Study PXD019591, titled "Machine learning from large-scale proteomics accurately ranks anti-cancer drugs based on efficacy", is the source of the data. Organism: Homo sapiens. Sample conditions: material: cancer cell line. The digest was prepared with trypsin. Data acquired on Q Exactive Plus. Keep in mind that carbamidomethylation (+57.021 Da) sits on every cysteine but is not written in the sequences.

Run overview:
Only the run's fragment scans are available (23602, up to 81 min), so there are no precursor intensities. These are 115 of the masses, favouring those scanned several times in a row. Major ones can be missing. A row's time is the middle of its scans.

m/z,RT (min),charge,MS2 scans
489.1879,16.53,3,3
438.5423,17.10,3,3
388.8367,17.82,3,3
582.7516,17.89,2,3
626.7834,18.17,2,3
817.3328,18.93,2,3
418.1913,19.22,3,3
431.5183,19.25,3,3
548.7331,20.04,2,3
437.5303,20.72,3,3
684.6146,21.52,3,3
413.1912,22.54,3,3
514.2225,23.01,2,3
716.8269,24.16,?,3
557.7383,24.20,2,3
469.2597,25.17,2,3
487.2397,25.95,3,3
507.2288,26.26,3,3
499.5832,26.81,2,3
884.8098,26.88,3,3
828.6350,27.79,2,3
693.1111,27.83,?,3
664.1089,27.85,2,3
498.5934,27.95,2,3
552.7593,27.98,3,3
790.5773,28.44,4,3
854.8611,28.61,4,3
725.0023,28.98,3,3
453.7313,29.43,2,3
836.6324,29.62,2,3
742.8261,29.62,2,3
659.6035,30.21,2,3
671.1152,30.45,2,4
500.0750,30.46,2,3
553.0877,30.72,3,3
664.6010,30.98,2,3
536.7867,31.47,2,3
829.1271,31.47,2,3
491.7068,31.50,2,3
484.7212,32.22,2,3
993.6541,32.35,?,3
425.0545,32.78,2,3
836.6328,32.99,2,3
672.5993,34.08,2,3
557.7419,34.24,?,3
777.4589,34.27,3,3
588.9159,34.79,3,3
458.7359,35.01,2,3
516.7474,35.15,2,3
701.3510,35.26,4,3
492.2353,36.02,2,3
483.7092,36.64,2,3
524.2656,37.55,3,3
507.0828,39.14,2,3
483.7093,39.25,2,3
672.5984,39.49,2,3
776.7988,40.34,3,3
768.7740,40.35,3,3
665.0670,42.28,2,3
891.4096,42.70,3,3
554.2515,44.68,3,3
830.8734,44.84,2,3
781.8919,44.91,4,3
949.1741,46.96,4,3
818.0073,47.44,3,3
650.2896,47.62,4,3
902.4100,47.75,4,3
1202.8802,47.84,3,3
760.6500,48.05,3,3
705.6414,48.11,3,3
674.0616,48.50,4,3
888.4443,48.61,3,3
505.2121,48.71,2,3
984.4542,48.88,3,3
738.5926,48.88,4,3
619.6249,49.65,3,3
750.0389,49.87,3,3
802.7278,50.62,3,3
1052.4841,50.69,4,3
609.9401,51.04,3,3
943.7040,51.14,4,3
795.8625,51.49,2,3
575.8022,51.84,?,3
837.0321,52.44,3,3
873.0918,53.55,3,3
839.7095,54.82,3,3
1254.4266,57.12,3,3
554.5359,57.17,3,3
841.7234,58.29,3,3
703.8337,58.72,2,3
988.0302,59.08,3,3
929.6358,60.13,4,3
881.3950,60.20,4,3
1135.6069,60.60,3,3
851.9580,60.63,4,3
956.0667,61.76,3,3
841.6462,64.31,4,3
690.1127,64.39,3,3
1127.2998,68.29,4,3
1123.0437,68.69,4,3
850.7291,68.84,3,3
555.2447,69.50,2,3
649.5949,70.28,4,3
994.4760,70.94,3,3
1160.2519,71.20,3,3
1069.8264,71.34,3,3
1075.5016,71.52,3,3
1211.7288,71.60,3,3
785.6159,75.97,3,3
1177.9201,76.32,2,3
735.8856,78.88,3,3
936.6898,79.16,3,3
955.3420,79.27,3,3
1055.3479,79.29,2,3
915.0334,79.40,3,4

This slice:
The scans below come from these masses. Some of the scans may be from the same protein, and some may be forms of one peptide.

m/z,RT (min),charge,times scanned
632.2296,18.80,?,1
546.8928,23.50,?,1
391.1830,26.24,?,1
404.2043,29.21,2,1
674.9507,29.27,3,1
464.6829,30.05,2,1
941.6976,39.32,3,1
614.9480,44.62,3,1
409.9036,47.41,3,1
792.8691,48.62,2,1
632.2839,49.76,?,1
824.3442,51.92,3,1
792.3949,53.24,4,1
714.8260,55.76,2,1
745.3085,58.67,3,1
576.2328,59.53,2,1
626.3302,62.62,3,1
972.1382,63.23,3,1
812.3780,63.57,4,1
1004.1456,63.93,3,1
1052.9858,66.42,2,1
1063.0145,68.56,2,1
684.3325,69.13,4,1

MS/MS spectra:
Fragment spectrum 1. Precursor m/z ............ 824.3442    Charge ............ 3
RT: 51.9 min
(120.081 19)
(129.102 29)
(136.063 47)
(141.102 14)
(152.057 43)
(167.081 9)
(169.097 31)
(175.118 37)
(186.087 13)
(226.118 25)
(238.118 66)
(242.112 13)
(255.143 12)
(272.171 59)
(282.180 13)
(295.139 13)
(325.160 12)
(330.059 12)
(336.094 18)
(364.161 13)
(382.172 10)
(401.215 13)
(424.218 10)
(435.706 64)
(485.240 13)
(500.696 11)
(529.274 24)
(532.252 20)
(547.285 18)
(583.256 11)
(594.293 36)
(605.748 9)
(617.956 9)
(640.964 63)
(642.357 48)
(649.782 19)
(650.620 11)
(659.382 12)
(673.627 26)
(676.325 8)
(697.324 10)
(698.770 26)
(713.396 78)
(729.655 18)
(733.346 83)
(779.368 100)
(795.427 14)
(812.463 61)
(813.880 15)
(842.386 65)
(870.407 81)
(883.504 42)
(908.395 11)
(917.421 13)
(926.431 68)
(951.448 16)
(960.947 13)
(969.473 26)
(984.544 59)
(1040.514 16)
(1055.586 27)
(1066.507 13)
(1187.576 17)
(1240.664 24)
Peaks accounted for: 175.12: y1 +R, 547.29: y5, 676.33: y6 +E, 733.35: y7 +G, 870.41: y8 +H, 435.71: y8++, 969.47: y9 +V, 485.24: y9++, 1040.51: y10 +A, 1187.58: y11 +F, 594.29: y11++, 779.37: y15++, 529.27: y5-H2O, 813.88: y16-H3PO4++, 842.39: y17-H3PO4++, 926.43: y19-H3PO4++, 169.10: b2-H3PO4, 424.22: b5-H3PO4, 226.12: internal PAG, 336.09: internal S[Phospho]PA, 120.08: imm. F
Match: VS[Phospho]PASPAGS[Phospho]PSADFAVHGESLGDR (confidence 0.60); else VSPAS[Phospho]PAGS[Phospho]PSADFAVHGESLGDR (confidence 0.40)
These differ only in where the modification sits.

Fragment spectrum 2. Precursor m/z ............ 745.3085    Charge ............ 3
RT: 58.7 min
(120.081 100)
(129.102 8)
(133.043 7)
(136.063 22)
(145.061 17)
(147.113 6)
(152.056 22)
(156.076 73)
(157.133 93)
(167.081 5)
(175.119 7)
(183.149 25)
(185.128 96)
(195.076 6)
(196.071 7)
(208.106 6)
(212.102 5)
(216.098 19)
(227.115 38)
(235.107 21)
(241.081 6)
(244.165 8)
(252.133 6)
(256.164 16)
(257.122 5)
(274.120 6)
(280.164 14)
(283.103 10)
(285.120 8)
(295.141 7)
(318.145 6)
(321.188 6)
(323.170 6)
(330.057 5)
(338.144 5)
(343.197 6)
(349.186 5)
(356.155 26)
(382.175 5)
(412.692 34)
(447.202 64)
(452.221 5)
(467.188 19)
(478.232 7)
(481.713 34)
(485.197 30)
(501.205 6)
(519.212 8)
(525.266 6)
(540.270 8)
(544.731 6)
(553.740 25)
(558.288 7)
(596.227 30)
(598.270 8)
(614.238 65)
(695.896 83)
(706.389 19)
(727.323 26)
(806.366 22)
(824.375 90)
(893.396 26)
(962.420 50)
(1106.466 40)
Peaks accounted for: 156.08: y1 +H, 227.12: y2 +A, 356.16: y3 +E, 485.20: y4 +E, 614.24: y5 +E, 727.32: y6 +I, 824.38: y7 +P, 412.69: y7++, 185.13: b2 +AL, 256.16: b3 +A, 343.20: b4 +S, 558.29: b6 +NT, 338.14: y3-H2O, 467.19: y4-H2O, 596.23: y5-H2O, 806.37: y7-H2O, 893.40: y8-H3PO4, 447.20: y8-H3PO4++, 540.27: b6-H2O, 157.13: a2, 145.06: internal SG, 216.10: internal NT, 235.11: internal SF, 295.14: internal FF, 382.18: internal SFF, 598.27: internal PIEEE, 120.08: imm. F, 133.04: imm. C(cam)
Match: ALASNTSFFSGCS[Phospho]PIEEEAH (confidence 0.95)

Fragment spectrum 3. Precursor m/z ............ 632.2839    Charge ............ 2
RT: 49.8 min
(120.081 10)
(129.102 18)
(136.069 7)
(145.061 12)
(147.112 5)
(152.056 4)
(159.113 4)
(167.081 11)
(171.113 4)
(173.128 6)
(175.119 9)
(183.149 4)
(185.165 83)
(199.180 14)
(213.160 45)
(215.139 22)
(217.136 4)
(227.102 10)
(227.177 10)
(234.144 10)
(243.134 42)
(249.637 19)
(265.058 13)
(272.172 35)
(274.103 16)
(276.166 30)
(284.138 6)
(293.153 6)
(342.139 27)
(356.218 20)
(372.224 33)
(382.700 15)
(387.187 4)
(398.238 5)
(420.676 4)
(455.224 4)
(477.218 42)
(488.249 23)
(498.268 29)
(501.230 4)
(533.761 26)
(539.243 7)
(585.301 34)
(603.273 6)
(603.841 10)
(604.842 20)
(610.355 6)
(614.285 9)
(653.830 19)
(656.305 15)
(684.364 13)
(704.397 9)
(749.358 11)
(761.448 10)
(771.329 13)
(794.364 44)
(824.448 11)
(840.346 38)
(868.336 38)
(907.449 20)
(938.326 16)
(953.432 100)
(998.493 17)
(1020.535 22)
Peaks accounted for: 342.14: y3 +HDA, 455.22: y4 +L, 656.31: y6 +SN, 771.33: y7 +D, 938.33: y8 +S[Phospho], 213.16: b2 +VL, 840.35: y8-H3PO4, 420.68: y8-H3PO4++, 953.43: y9-H3PO4, 477.22: y9-H3PO4++, 533.76: y10-H3PO4++, 824.45: b8-H3PO4, 185.17: a2
Match: VLLS[Phospho]DSNLHDA (confidence 0.99)

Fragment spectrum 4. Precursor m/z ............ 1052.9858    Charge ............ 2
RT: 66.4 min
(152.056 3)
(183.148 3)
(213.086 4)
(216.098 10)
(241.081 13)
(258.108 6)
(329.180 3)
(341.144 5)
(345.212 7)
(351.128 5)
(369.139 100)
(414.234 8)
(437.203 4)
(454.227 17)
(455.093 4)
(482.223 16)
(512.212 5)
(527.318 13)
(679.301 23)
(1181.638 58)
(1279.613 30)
Peaks accounted for: 345.21: y3 +PTK, 512.21: y4 +S[Phospho], 1279.61: y11, 241.08: b2 +[Gln->pyro-Glu]-QE, 369.14: b3 +Q, 482.22: b4 +I, 414.23: y4-H3PO4, 527.32: y5-H3PO4, 1181.64: y11-H3PO4, 351.13: b3-H2O, 679.30: b6-H2O, 213.09: a2, 341.14: a3, 454.23: a4, 216.10: internal NT, 258.11: internal EQ, 329.18: internal INT
Match: [Gln->pyro-Glu]-QEQINTEPLEDTVLS[Phospho]PTK (confidence 0.90)

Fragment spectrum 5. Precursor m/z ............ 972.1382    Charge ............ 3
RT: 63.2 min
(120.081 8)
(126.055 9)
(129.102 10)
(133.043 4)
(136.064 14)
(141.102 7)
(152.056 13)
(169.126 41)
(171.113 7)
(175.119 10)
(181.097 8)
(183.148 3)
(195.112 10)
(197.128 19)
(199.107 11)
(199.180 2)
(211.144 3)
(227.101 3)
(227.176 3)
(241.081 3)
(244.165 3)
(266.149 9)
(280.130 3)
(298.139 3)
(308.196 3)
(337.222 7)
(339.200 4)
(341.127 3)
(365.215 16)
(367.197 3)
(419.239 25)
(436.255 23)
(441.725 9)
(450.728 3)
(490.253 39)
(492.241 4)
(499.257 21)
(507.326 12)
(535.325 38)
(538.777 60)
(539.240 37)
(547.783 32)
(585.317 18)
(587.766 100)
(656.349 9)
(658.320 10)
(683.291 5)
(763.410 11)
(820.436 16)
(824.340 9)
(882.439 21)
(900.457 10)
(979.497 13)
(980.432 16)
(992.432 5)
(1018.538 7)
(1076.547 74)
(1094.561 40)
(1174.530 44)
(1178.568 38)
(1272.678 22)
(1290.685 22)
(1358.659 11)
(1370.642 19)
Peaks accounted for: 175.12: y1 +R, 419.24: y3 +PF, 683.29: y5 +PS[Phospho], 980.43: y8 +PEA, 539.24: y9++ +P, 1174.53: y10 +P, 587.77: y10++, 1370.64: y12 +PV, 197.13: b2 +VP, 535.33: b5 +PLQ, 763.41: b7 +PM, 820.44: b8 +G, 1018.54: b10 +PT, 1178.57: b11 +C, 585.32: y5-H3PO4, 656.35: y6-H3PO4, 882.44: y8-H3PO4, 441.73: y8-H3PO4++, 979.50: y9-H3PO4, 490.25: y9-H3PO4++, 1076.55: y10-H3PO4, 538.78: y10-H3PO4++, 1272.68: y12-H3PO4, 900.46: b9-NH3, 1358.66: b13-H2O, 507.33: a5, 171.11: internal PT-CO, 181.10: internal PT-H2O, 183.15: internal PL-CO, 195.11: internal PP, 199.11: internal PT, 211.14: internal PL, 227.10: internal PE, 266.15: internal PAP, 280.13: internal PEA-H2O, 298.14: internal PEA, 308.20: internal PPL, 339.20: internal PLQ, 365.22: internal PAPV, 367.20: internal PTPA, 436.26: internal PPLQ, 492.24: internal PPPEA, 120.08: imm. F, 133.04: imm. C(cam)
Match: VPPLQPMGPTCPTPAPVPPPEAPS[Phospho]PFR (confidence 0.99)

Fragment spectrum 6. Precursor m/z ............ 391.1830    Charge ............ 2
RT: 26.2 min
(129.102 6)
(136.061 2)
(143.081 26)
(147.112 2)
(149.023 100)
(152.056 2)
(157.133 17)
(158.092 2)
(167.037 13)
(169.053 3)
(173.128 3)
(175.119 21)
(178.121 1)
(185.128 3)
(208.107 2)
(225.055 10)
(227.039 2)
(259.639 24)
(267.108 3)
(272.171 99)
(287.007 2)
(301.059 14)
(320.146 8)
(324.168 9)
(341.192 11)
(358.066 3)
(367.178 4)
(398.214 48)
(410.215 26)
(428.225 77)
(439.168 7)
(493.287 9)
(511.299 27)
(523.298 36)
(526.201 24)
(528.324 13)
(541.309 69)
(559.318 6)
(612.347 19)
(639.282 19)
Peaks accounted for: 175.12: y1 +R, 272.17: y2 +P, 439.17: y3 +S[Phospho], 526.20: y4 +S, 639.28: y5 +L, 320.15: y5++, 143.08: b2 +AA, 158.09: y1-NH3, 341.19: y3-H3PO4, 428.23: y4-H3PO4, 541.31: y5-H3PO4, 612.35: y6-H3PO4, 157.13: internal AL-CO, 185.13: internal AL
Match: AALSS[Phospho]PR (confidence 0.99)

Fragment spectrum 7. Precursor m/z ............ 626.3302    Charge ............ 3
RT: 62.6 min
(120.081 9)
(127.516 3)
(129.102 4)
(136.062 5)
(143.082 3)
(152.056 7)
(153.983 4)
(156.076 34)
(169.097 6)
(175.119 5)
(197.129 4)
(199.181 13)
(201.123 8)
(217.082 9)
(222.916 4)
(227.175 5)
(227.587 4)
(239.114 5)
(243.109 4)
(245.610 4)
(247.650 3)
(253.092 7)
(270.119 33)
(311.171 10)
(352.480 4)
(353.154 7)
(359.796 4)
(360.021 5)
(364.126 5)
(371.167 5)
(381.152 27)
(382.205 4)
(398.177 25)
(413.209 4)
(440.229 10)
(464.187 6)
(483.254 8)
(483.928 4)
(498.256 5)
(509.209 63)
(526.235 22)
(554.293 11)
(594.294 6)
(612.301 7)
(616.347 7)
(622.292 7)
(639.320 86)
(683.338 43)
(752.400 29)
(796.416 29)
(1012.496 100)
Peaks accounted for: 156.08: y1 +H, 270.12: y2 +N, 398.18: y3 +Q, 526.24: y4 +Q, 639.32: y5 +I, 752.40: y6 +L, 169.10: b2 +AP, 382.21: b4 +VN, 483.25: b5 +T, 554.29: b6 +A, 683.34: b7 +E, 796.42: b8 +L, 1012.50: b10 +TD, 253.09: y2-NH3, 381.15: y3-NH3, 509.21: y4-NH3, 622.29: y5-NH3, 197.13: internal PV, 199.18: internal LL-CO, 217.08: internal TD, 227.18: internal LL, 243.11: internal QN, 311.17: internal PVN, 371.17: internal QQN, 612.30: internal PVNTAE
Match: APVNTAELTDLLIQQNH (confidence 0.99)

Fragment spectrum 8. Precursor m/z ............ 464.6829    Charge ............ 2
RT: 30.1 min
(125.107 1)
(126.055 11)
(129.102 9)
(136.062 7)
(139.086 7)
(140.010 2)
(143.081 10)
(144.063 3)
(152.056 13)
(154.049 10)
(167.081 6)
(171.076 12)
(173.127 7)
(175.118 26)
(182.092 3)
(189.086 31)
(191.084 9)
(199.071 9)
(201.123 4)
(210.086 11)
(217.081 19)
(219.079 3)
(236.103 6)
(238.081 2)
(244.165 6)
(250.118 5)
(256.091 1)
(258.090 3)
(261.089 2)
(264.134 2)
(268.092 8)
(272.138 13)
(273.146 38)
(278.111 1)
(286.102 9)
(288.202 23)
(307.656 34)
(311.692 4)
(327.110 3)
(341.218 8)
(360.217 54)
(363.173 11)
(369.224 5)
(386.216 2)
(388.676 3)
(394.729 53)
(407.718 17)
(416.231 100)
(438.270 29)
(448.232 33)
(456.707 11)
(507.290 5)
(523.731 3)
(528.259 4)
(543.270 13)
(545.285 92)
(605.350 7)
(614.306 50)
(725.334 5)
Peaks accounted for: 175.12: y1 +R, 288.20: y2 +L, 448.23: y3 +C, 545.29: y4 +P, 273.15: y4++, 217.08: b2 +SE, 528.26: y4-NH3, 614.31: y5-H3PO4, 307.66: y5-H3PO4++, 199.07: b2-H2O, 286.10: b3-H3PO4, 189.09: a2, 258.09: internal PC
Match: SES[Phospho]PCLR (confidence 0.99)

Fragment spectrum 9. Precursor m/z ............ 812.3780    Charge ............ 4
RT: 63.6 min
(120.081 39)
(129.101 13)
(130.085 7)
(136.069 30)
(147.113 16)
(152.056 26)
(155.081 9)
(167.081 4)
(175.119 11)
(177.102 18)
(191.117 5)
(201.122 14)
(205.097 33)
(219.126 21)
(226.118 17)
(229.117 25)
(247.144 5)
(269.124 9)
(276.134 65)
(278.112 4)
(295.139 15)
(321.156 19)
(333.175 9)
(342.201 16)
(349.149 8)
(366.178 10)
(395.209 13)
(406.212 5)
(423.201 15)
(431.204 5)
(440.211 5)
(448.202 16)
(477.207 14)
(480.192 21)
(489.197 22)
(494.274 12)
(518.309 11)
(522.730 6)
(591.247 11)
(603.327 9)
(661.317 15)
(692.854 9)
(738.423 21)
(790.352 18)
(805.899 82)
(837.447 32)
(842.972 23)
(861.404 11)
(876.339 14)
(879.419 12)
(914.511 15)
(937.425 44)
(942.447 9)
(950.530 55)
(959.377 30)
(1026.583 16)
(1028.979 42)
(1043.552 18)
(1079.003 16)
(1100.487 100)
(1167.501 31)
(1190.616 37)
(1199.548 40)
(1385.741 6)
Peaks accounted for: 175.12: y1 +R, 603.33: y4 +WIE, 914.51: y7 +TPI, 1043.55: y8 +E, 1190.62: y9 +F, 692.85: y11++ +GH, 805.90: y13++ +PE, 942.45: y16++ +SAD, 1079.00: y19++ +VSS, 876.34: b7, 489.20: b8++ +T, 879.42: b8-H3PO4, 959.38: b8-H2O, 440.21: b8-H3PO4++, 480.19: b8-H2O++, 120.08: imm. F
Match: RFS[Phospho]FSGNTLVSSSADPEGHFETPIWIER (confidence 0.50); else RFSFS[Phospho]GNTLVSSSADPEGHFETPIWIER (confidence 0.40)
These differ only in where the modification sits.

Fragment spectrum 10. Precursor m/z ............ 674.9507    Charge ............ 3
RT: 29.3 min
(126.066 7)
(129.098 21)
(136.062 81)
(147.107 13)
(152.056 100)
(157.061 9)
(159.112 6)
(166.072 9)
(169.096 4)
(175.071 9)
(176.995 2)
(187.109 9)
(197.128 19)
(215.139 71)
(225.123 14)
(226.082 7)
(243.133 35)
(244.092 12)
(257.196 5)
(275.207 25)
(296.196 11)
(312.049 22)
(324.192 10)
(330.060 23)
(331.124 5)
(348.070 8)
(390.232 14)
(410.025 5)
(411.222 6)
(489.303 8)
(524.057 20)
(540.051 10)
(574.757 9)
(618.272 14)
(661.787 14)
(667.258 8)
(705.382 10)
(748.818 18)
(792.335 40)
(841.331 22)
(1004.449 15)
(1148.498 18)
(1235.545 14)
Peaks accounted for: 275.21: y2 +KK, 390.23: y3 +D, 489.30: y4 +V, 705.38: y6 +SE, 667.26: y12++, 841.33: y16++, 243.13: b2 +EL, 257.20: y2-H2O, 187.11: y3-NH3++, 1004.45: y9-H3PO4, 1148.50: y11-H3PO4, 574.76: y11-H3PO4++, 1235.55: y12-H3PO4, 618.27: y12-H3PO4++, 661.79: y13-H3PO4++, 748.82: y15-H3PO4++, 792.34: y16-H3PO4++, 225.12: b2-H2O, 324.19: b3-H2O, 411.22: b4-H2O, 215.14: a2, 157.06: internal SS-H2O, 175.07: internal SS
Match: ELVSSSSSGSDS[Phospho]DSEVDKK (confidence 0.60); else ELVSSSSSGS[Phospho]DSDSEVDKK (confidence 0.35)
These differ only in where the modification sits.

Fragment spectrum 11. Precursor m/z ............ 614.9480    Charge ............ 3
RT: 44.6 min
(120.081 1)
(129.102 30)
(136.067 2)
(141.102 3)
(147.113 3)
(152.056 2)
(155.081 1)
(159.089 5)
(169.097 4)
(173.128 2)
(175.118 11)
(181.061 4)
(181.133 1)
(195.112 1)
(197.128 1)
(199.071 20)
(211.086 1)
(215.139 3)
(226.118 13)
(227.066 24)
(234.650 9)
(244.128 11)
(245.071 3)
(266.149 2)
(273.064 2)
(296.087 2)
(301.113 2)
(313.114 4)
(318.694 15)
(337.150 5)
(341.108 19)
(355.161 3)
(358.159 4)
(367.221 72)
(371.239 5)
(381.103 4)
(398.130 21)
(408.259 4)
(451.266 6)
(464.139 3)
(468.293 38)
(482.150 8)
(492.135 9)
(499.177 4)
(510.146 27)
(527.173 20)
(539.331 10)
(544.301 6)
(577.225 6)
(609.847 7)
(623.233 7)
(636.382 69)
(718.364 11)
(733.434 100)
Peaks accounted for: 175.12: y1 +R, 371.24: y3 +PV, 468.29: y4 +P, 234.65: y4++, 539.33: y5 +A, 636.38: y6 +P, 318.69: y6++, 733.43: y7 +P, 367.22: y7++, 609.85: y11++, 451.27: y4-NH3, 544.30: y10-H2O++, 227.07: b2-H3PO4, 341.11: b3-H3PO4, 398.13: b4-H3PO4, 527.17: b5-H3PO4, 141.10: internal PA-CO, 169.10: internal PA, 195.11: internal PP, 197.13: internal PV, 244.13: internal DK, 266.15: internal PPA, 301.11: internal NGE, 358.16: internal LED
Match: [Acetyl]-S[Phospho]DNGELEDKPPAPPVR (confidence 0.99)

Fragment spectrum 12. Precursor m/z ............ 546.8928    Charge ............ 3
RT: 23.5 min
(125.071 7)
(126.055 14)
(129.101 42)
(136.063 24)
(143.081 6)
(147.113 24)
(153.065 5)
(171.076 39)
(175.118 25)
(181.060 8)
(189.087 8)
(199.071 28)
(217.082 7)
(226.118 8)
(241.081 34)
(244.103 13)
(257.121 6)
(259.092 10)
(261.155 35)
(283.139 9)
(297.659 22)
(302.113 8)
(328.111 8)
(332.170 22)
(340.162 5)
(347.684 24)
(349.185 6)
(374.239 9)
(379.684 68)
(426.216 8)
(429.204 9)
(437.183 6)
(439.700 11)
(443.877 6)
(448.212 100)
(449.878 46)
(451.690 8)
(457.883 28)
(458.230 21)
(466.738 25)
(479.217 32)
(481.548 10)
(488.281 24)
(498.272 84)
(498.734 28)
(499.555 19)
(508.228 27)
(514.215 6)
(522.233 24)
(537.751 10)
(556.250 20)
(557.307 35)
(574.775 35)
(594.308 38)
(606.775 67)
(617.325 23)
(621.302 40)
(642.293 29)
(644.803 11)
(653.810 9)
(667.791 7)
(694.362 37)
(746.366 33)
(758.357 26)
Peaks accounted for: 175.12: y1 +R, 522.23: y4 +EM[Oxidation]A, 621.30: y5 +V, 758.36: y6 +H, 379.68: y6++, 448.21: y7++ +H, 498.73: y8++ +T, 556.25: y9++ +D, 606.78: y10++ +T, 642.29: y11++ +A, 557.31: y5-CH4SO, 694.36: y6-CH4SO, 347.68: y6-CH4SO++, 439.70: y7-NH3++, 466.74: y8-CH4SO++, 574.78: y10-CH4SO++, 171.08: b2-H3PO4
Match: S[Phospho]TSATDTHHVEM[Oxidation]AR (confidence 0.55); else STS[Phospho]ATDTHHVEM[Oxidation]AR (confidence 0.30); else ST[Phospho]SATDTHHVEM[Oxidation]AR (confidence 0.10)
These differ only in where the modification sits.

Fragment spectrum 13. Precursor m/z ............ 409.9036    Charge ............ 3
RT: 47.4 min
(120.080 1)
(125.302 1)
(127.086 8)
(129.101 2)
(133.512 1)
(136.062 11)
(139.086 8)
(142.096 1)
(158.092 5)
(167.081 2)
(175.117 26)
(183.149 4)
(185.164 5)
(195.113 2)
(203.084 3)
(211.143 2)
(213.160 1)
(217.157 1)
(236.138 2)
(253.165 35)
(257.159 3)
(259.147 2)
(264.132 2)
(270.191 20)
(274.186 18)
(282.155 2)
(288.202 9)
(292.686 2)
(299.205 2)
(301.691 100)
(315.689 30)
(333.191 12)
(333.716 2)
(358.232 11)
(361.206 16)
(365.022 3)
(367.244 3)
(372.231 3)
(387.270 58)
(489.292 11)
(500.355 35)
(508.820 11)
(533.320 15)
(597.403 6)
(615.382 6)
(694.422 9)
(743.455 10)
Peaks accounted for: 175.12: y1 +R, 274.19: y2 +V, 387.27: y3 +L, 500.36: y4 +L, 597.40: y5 +P, 299.21: y5++, 270.19: b2 +LR, 367.24: b3 +P, 158.09: y1-NH3, 257.16: y2-NH3, 333.72: y6-H3PO4++, 508.82: y9-H3PO4++, 253.17: b2-NH3, 127.09: b2-NH3++, 533.32: b5-H3PO4, 315.69: b6-H3PO4++, 743.46: b7-H3PO4, 372.23: b7-H3PO4++, 183.15: internal PL-CO, 185.16: internal LV-CO, 195.11: internal PP, 211.14: internal PL, 213.16: internal LV
Match: LRPPS[Phospho]PLLVR (confidence 0.99)

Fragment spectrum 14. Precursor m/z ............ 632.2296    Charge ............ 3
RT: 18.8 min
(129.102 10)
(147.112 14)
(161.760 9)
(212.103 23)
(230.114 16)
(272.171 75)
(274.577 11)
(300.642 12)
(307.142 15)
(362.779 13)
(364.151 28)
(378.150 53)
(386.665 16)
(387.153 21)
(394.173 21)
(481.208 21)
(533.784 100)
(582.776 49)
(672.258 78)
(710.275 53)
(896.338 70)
Peaks accounted for: 147.11: y1 +K, 307.14: y2 +C, 394.17: y3 +S, 481.21: y4 +S, 710.28: y6 +ND, 896.34: y8 +DA, 129.10: y1-H2O, 672.26: b6-H3PO4, 387.15: b7-H3PO4++, 212.10: internal TQ-H2O, 230.11: internal TQ
Match: RDTDS[Phospho]DTQDANDSSCK (confidence 0.70); else RDT[Phospho]DSDTQDANDSSCK (confidence 0.25)
These differ only in where the modification sits.

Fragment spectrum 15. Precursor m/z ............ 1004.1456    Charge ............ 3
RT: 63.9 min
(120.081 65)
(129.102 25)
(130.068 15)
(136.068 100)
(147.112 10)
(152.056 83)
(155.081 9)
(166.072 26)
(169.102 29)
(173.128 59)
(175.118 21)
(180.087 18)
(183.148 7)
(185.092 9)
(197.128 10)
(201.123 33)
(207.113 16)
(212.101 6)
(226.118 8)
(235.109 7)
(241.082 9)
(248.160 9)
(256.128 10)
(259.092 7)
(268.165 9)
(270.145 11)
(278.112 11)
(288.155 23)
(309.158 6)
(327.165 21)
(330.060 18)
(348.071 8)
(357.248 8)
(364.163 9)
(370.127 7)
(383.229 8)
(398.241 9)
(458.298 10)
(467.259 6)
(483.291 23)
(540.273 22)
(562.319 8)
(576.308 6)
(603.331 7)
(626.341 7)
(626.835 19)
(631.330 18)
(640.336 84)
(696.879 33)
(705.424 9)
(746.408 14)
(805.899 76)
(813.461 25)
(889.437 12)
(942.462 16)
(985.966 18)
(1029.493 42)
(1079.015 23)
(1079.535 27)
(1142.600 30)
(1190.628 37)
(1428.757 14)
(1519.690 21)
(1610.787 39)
Peaks accounted for: 175.12: y1 +R, 603.33: y4 +WIE, 813.46: y6 +PI, 1190.63: y9 +FET, 1610.79: y13, 805.90: y13++, 942.46: y16++ +SAD, 985.97: y17++ +S, 1029.49: y18++ +S, 1079.02: y19++ +V, 235.11: b2 +FS, 364.16: b3-H2O, 207.11: a2, 120.08: imm. F
Match: FSFSGNTLVSSSADPEGHFETPIWIER (confidence 0.90)

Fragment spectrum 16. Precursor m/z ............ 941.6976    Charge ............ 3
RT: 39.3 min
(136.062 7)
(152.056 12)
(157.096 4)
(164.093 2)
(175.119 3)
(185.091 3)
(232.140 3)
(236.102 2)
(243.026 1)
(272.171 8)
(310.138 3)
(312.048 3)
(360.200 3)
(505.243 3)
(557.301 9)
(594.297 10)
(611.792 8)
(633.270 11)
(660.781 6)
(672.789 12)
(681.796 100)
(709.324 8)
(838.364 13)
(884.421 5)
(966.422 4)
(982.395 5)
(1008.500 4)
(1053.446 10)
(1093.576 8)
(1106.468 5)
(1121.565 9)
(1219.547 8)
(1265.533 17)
Peaks accounted for: 175.12: y1 +R, 232.14: y2 +G, 360.20: y3 +Q, 594.30: y5 +SF, 709.32: y6 +D, 838.36: y7 +E, 966.42: y8 +Q, 1053.45: y9 +S, 1265.53: y11 +PD, 633.27: y11++, 681.80: y12++ +P, 672.79: y12-H2O++, 310.14: internal PPD
Match: GTSDSSSGNVSEGES[Phospho]PPDSQEDSFQGR (confidence 0.20); else GTSDS[Phospho]SSGNVSEGESPPDSQEDSFQGR (confidence 0.15); else GTS[Phospho]DSSSGNVSEGESPPDSQEDSFQGR (confidence 0.15); else GTSDSSSGNVS[Phospho]EGESPPDSQEDSFQGR (confidence 0.10); else other (confidence 0.40)
These differ only in where the modification sits.

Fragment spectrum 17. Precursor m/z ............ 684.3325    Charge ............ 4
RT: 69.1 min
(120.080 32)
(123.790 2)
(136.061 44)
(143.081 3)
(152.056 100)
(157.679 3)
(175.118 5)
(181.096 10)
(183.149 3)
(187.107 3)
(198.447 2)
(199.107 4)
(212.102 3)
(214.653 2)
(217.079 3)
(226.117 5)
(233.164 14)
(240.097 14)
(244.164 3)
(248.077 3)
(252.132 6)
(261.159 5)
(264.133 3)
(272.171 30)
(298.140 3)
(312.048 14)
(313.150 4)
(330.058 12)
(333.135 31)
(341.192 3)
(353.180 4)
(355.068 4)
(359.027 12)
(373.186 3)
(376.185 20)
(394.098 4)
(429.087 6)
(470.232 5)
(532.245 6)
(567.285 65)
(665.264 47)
Peaks accounted for: 175.12: y1 +R, 272.17: y2 +P, 665.26: y5 +PES[Phospho], 333.14: y5++, 261.16: b2 +LF, 376.19: b3 +D, 341.19: y3-H3PO4, 470.23: y4-H3PO4, 567.29: y5-H3PO4, 233.16: a2, 143.08: internal AA, 181.10: internal PT-H2O, 187.11: internal VS, 199.11: internal PT, 217.08: internal SE, 373.19: internal AAMV, 394.10: internal PES[Phospho], 120.08: imm. F
Match: LFDVSEITSAAMVHSLPTAVPES[Phospho]PR (confidence 0.90)

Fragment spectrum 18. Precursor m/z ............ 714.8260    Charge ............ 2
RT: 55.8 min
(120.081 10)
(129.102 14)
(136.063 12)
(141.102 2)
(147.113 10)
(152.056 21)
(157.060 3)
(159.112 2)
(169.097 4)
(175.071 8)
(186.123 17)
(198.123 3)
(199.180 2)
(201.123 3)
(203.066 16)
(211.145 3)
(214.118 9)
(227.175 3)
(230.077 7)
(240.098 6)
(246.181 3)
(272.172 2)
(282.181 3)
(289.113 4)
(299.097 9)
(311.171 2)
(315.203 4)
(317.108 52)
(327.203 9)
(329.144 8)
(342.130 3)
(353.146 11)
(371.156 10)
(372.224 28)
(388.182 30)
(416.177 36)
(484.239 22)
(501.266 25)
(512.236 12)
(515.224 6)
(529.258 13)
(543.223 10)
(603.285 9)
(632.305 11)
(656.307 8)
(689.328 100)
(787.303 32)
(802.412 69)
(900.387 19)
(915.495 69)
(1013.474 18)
Peaks accounted for: 147.11: y1 +K, 246.18: y2 +V, 787.30: y7, 900.39: y8 +L, 1013.47: y9 +L, 203.07: b2 +SD, 317.11: b3 +N, 416.18: b4 +V, 529.26: b5 +L, 129.10: y1-H2O, 315.20: y3-H3PO4, 372.22: y4-H3PO4, 501.27: y5-H3PO4, 632.31: y6-H3PO4, 689.33: y7-H3PO4, 802.41: y8-H3PO4, 915.50: y9-H3PO4, 299.10: b3-H2O, 512.24: b5-NH3, 175.07: a2, 289.11: a3, 388.18: a4, 186.12: internal NV-CO, 199.18: internal LL-CO, 214.12: internal NV, 227.18: internal LL, 230.08: internal DN, 327.20: internal NVL, 329.14: internal DNV
Match: SDNVLLGMEGS[Phospho]VK (confidence 0.99)

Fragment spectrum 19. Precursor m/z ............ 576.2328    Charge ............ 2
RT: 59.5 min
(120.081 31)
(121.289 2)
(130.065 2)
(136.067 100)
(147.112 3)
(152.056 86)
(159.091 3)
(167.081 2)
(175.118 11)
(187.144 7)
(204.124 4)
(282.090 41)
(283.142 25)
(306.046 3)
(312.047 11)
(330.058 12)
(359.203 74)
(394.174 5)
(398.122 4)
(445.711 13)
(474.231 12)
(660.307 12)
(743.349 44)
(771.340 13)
Peaks accounted for: 175.12: y1 +R, 359.20: y3 +PS, 474.23: y4 +D, 660.31: y5 +W, 743.35: y6-H3PO4, 445.71: y7-H3PO4++, 394.17: b3-H3PO4, 283.14: a2, 120.08: imm. F, 159.09: imm. W
Match: YFT[Phospho]WDPSR (confidence 0.95)

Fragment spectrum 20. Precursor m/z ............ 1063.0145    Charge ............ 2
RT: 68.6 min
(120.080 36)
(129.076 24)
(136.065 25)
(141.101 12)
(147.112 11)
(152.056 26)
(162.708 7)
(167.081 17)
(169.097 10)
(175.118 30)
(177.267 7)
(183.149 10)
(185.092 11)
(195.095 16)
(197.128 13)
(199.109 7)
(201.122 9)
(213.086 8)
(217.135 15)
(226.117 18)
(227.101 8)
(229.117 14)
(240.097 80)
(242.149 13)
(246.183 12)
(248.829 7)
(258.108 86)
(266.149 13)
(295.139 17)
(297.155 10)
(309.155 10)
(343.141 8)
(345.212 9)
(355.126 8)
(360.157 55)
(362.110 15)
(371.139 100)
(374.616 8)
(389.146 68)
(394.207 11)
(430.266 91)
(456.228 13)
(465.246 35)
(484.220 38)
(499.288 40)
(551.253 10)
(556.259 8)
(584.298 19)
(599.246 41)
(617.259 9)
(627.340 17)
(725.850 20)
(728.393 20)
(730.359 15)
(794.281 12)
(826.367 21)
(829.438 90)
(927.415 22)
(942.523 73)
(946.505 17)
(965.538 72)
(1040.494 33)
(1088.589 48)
Peaks accounted for: 147.11: y1 +K, 246.18: y2 +V, 430.27: y4 +PS, 826.37: y7 +TQS[Phospho], 927.42: y8 +T, 1040.49: y9 +L, 258.11: b2 +EQ, 389.15: b3 +M, 617.26: b5 +ID, 499.29: y5-H3PO4, 627.34: y6-H3PO4, 728.39: y7-H3PO4, 829.44: y8-H3PO4, 942.52: y9-H3PO4, 240.10: b2-H2O, 371.14: b3-H2O, 484.22: b4-H2O, 599.25: b5-H2O, 167.08: internal PS-H2O, 185.09: internal PS, 201.12: internal ID-CO, 229.12: internal ID, 242.15: internal LQ, 360.16: internal MID
Match: EQMIDLQNLLTTQS[Phospho]PSVK (confidence 0.98)

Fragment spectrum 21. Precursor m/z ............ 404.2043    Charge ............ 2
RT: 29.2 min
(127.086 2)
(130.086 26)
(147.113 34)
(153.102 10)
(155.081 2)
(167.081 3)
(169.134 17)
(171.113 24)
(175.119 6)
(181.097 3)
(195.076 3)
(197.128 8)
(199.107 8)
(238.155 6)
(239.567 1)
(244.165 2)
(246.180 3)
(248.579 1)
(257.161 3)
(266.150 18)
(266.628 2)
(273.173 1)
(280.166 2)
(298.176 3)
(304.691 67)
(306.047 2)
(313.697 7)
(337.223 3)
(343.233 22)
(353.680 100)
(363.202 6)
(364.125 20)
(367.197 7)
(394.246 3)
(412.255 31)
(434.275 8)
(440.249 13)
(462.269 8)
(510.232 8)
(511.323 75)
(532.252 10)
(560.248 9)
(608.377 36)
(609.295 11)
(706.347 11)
Peaks accounted for: 147.11: y1 +K, 246.18: y2 +V, 343.23: y3 +P, 510.23: y4 +S[Phospho], 609.30: y5 +V, 706.35: y6 +P, 353.68: y6++, 199.11: b2 +TP, 298.18: b3 +V, 130.09: y1-NH3, 412.26: y4-H3PO4, 511.32: y5-H3PO4, 608.38: y6-H3PO4, 304.69: y6-H3PO4++, 181.10: b2-H2O, 280.17: b3-H2O, 367.20: b4-H3PO4, 171.11: a2, 169.13: internal PV-CO, 197.13: internal PV, 364.13: internal PVS[Phospho], 560.25: internal PVS[Phospho]PV
Match: TPVS[Phospho]PVK (confidence 0.99)

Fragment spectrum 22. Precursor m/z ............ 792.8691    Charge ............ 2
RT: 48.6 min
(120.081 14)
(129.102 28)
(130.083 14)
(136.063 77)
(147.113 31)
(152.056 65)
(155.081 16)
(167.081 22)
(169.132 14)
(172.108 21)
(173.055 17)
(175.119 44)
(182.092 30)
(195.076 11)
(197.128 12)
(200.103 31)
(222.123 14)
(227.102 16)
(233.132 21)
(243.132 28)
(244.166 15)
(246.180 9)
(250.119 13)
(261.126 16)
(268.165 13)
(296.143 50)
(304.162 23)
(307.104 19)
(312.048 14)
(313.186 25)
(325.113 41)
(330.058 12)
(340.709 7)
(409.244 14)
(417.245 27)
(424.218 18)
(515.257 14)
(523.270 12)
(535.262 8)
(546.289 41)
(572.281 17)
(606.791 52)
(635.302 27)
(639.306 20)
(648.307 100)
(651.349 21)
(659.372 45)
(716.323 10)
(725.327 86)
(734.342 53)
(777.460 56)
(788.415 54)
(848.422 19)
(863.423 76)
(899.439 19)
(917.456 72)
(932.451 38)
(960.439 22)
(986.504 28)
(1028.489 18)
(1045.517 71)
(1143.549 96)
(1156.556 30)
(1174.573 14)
Peaks accounted for: 147.11: y1 +K, 246.18: y2 +V, 409.24: y3 +Y, 651.35: y5 +NQ, 863.42: y7 +PD, 200.10: b2 +QA, 313.19: b3 +I, 129.10: y1-H2O, 932.45: y8-H3PO4, 523.27: y9-H3PO4++, 1174.57: y10-H3PO4, 182.09: b2-H2O, 424.22: b4-H2O, 172.11: a2
Match: QAIELS[Phospho]PDNQYVK (confidence 0.99)

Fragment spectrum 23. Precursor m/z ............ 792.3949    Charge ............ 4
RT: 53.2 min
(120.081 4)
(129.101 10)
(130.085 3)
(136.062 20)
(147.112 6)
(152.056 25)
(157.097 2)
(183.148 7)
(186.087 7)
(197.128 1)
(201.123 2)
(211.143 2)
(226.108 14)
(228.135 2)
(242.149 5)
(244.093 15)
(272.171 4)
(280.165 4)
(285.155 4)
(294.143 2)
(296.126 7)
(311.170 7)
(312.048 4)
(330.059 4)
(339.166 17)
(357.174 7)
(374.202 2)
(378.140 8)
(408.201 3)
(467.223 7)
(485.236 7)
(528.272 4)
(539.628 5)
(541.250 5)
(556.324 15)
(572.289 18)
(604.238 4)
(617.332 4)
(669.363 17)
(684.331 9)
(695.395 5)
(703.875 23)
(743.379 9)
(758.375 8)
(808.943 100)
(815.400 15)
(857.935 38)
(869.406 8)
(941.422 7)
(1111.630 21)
Peaks accounted for: 147.11: y1 +K, 617.33: y5, 1111.63: y9, 556.32: y9++, 669.36: y11++ +PE, 857.94: y14++ +PIS[Phospho], 572.29: y14+++, 244.09: b2 +EN, 357.17: b3 +L, 485.24: b4 +Q, 941.42: b9, 129.10: y1-H2O, 130.09: y1-NH3, 703.88: y12-H3PO4++, 808.94: y14-H3PO4++, 339.17: b3-H2O, 467.22: b4-H2O, 157.10: internal GV, 183.15: internal PI-CO, 186.09: internal QG, 197.13: internal VP, 211.14: internal PI, 228.14: internal NL, 242.15: internal LQ, 285.16: internal GVQ, 378.14: internal PIS[Phospho], 604.24: internal PIS[Phospho]PE
Match: ENLQPQSSGVQGQVPIS[Phospho]PEPLQRPEMLK (confidence 0.90)

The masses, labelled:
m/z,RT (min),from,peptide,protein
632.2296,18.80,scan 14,RDTDS[Phospho]DTQDANDSSCK (site uncertain),DLGAP4
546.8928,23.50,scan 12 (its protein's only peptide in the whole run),S[Phospho]TSATDTHHVEM[Oxidation]AR (site uncertain),BCKDK (rests on one peptide)
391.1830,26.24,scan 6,AALSS[Phospho]PR,INTS3
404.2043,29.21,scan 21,TPVS[Phospho]PVK,RPS6KB1 (or a close relative)
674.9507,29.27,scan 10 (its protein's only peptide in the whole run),ELVSSSSSGSDS[Phospho]DSEVDKK (site uncertain),SUB1 (rests on one peptide)
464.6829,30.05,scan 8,SES[Phospho]PCLR,SATB2
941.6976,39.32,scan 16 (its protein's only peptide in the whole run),GTSDSSSGNVSEGES[Phospho]PPDSQEDSFQGR (only a guess),"PHF10, if the peptide is right (rests on one peptide)"
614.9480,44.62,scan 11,[Acetyl]-S[Phospho]DNGELEDKPPAPPVR,PAK2
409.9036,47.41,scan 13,LRPPS[Phospho]PLLVR,DTX3L
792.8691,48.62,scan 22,QAIELS[Phospho]PDNQYVK,IFIT3
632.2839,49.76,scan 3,VLLS[Phospho]DSNLHDA,CIAPIN1
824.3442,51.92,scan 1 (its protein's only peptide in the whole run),VS[Phospho]PASPAGS[Phospho]PSADFAVHGESLGDR (site uncertain),ENTR1 (rests on one peptide)
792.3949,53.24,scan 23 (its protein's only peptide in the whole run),ENLQPQSSGVQGQVPIS[Phospho]PEPLQRPEMLK,CUEDC2 (rests on one peptide)
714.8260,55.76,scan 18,SDNVLLGMEGS[Phospho]VK,PAK2
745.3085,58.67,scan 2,ALASNTSFFSGCS[Phospho]PIEEEAH,KIF4A (or a close relative)
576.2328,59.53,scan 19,YFT[Phospho]WDPSR,GANAB
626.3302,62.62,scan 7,APVNTAELTDLLIQQNH,BCCIP
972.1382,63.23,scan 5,VPPLQPMGPTCPTPAPVPPPEAPS[Phospho]PFR,PELP1
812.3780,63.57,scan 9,RFS[Phospho]FSGNTLVSSSADPEGHFETPIWIER (site uncertain),GANAB
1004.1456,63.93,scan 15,FSFSGNTLVSSSADPEGHFETPIWIER,GANAB
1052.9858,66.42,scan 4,[Gln->pyro-Glu]-QEQINTEPLEDTVLS[Phospho]PTK,POLR1G
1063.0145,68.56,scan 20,EQMIDLQNLLTTQS[Phospho]PSVK,UTP14A
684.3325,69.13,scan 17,LFDVSEITSAAMVHSLPTAVPES[Phospho]PR,LARP1B

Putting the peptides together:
- Scans 9, 15 and 19: 3 peptides of Neutral alpha-glucosidase AB (GANAB, Q14697). These scans cover residues 438-445 and 864-891 of its 944 residues.
- Scans 11 and 18: 2 peptides of Serine/threonine-protein kinase PAK 2 (PAK2, Q13177). These scans cover residues 2-17 and 371-383 of its 524 residues.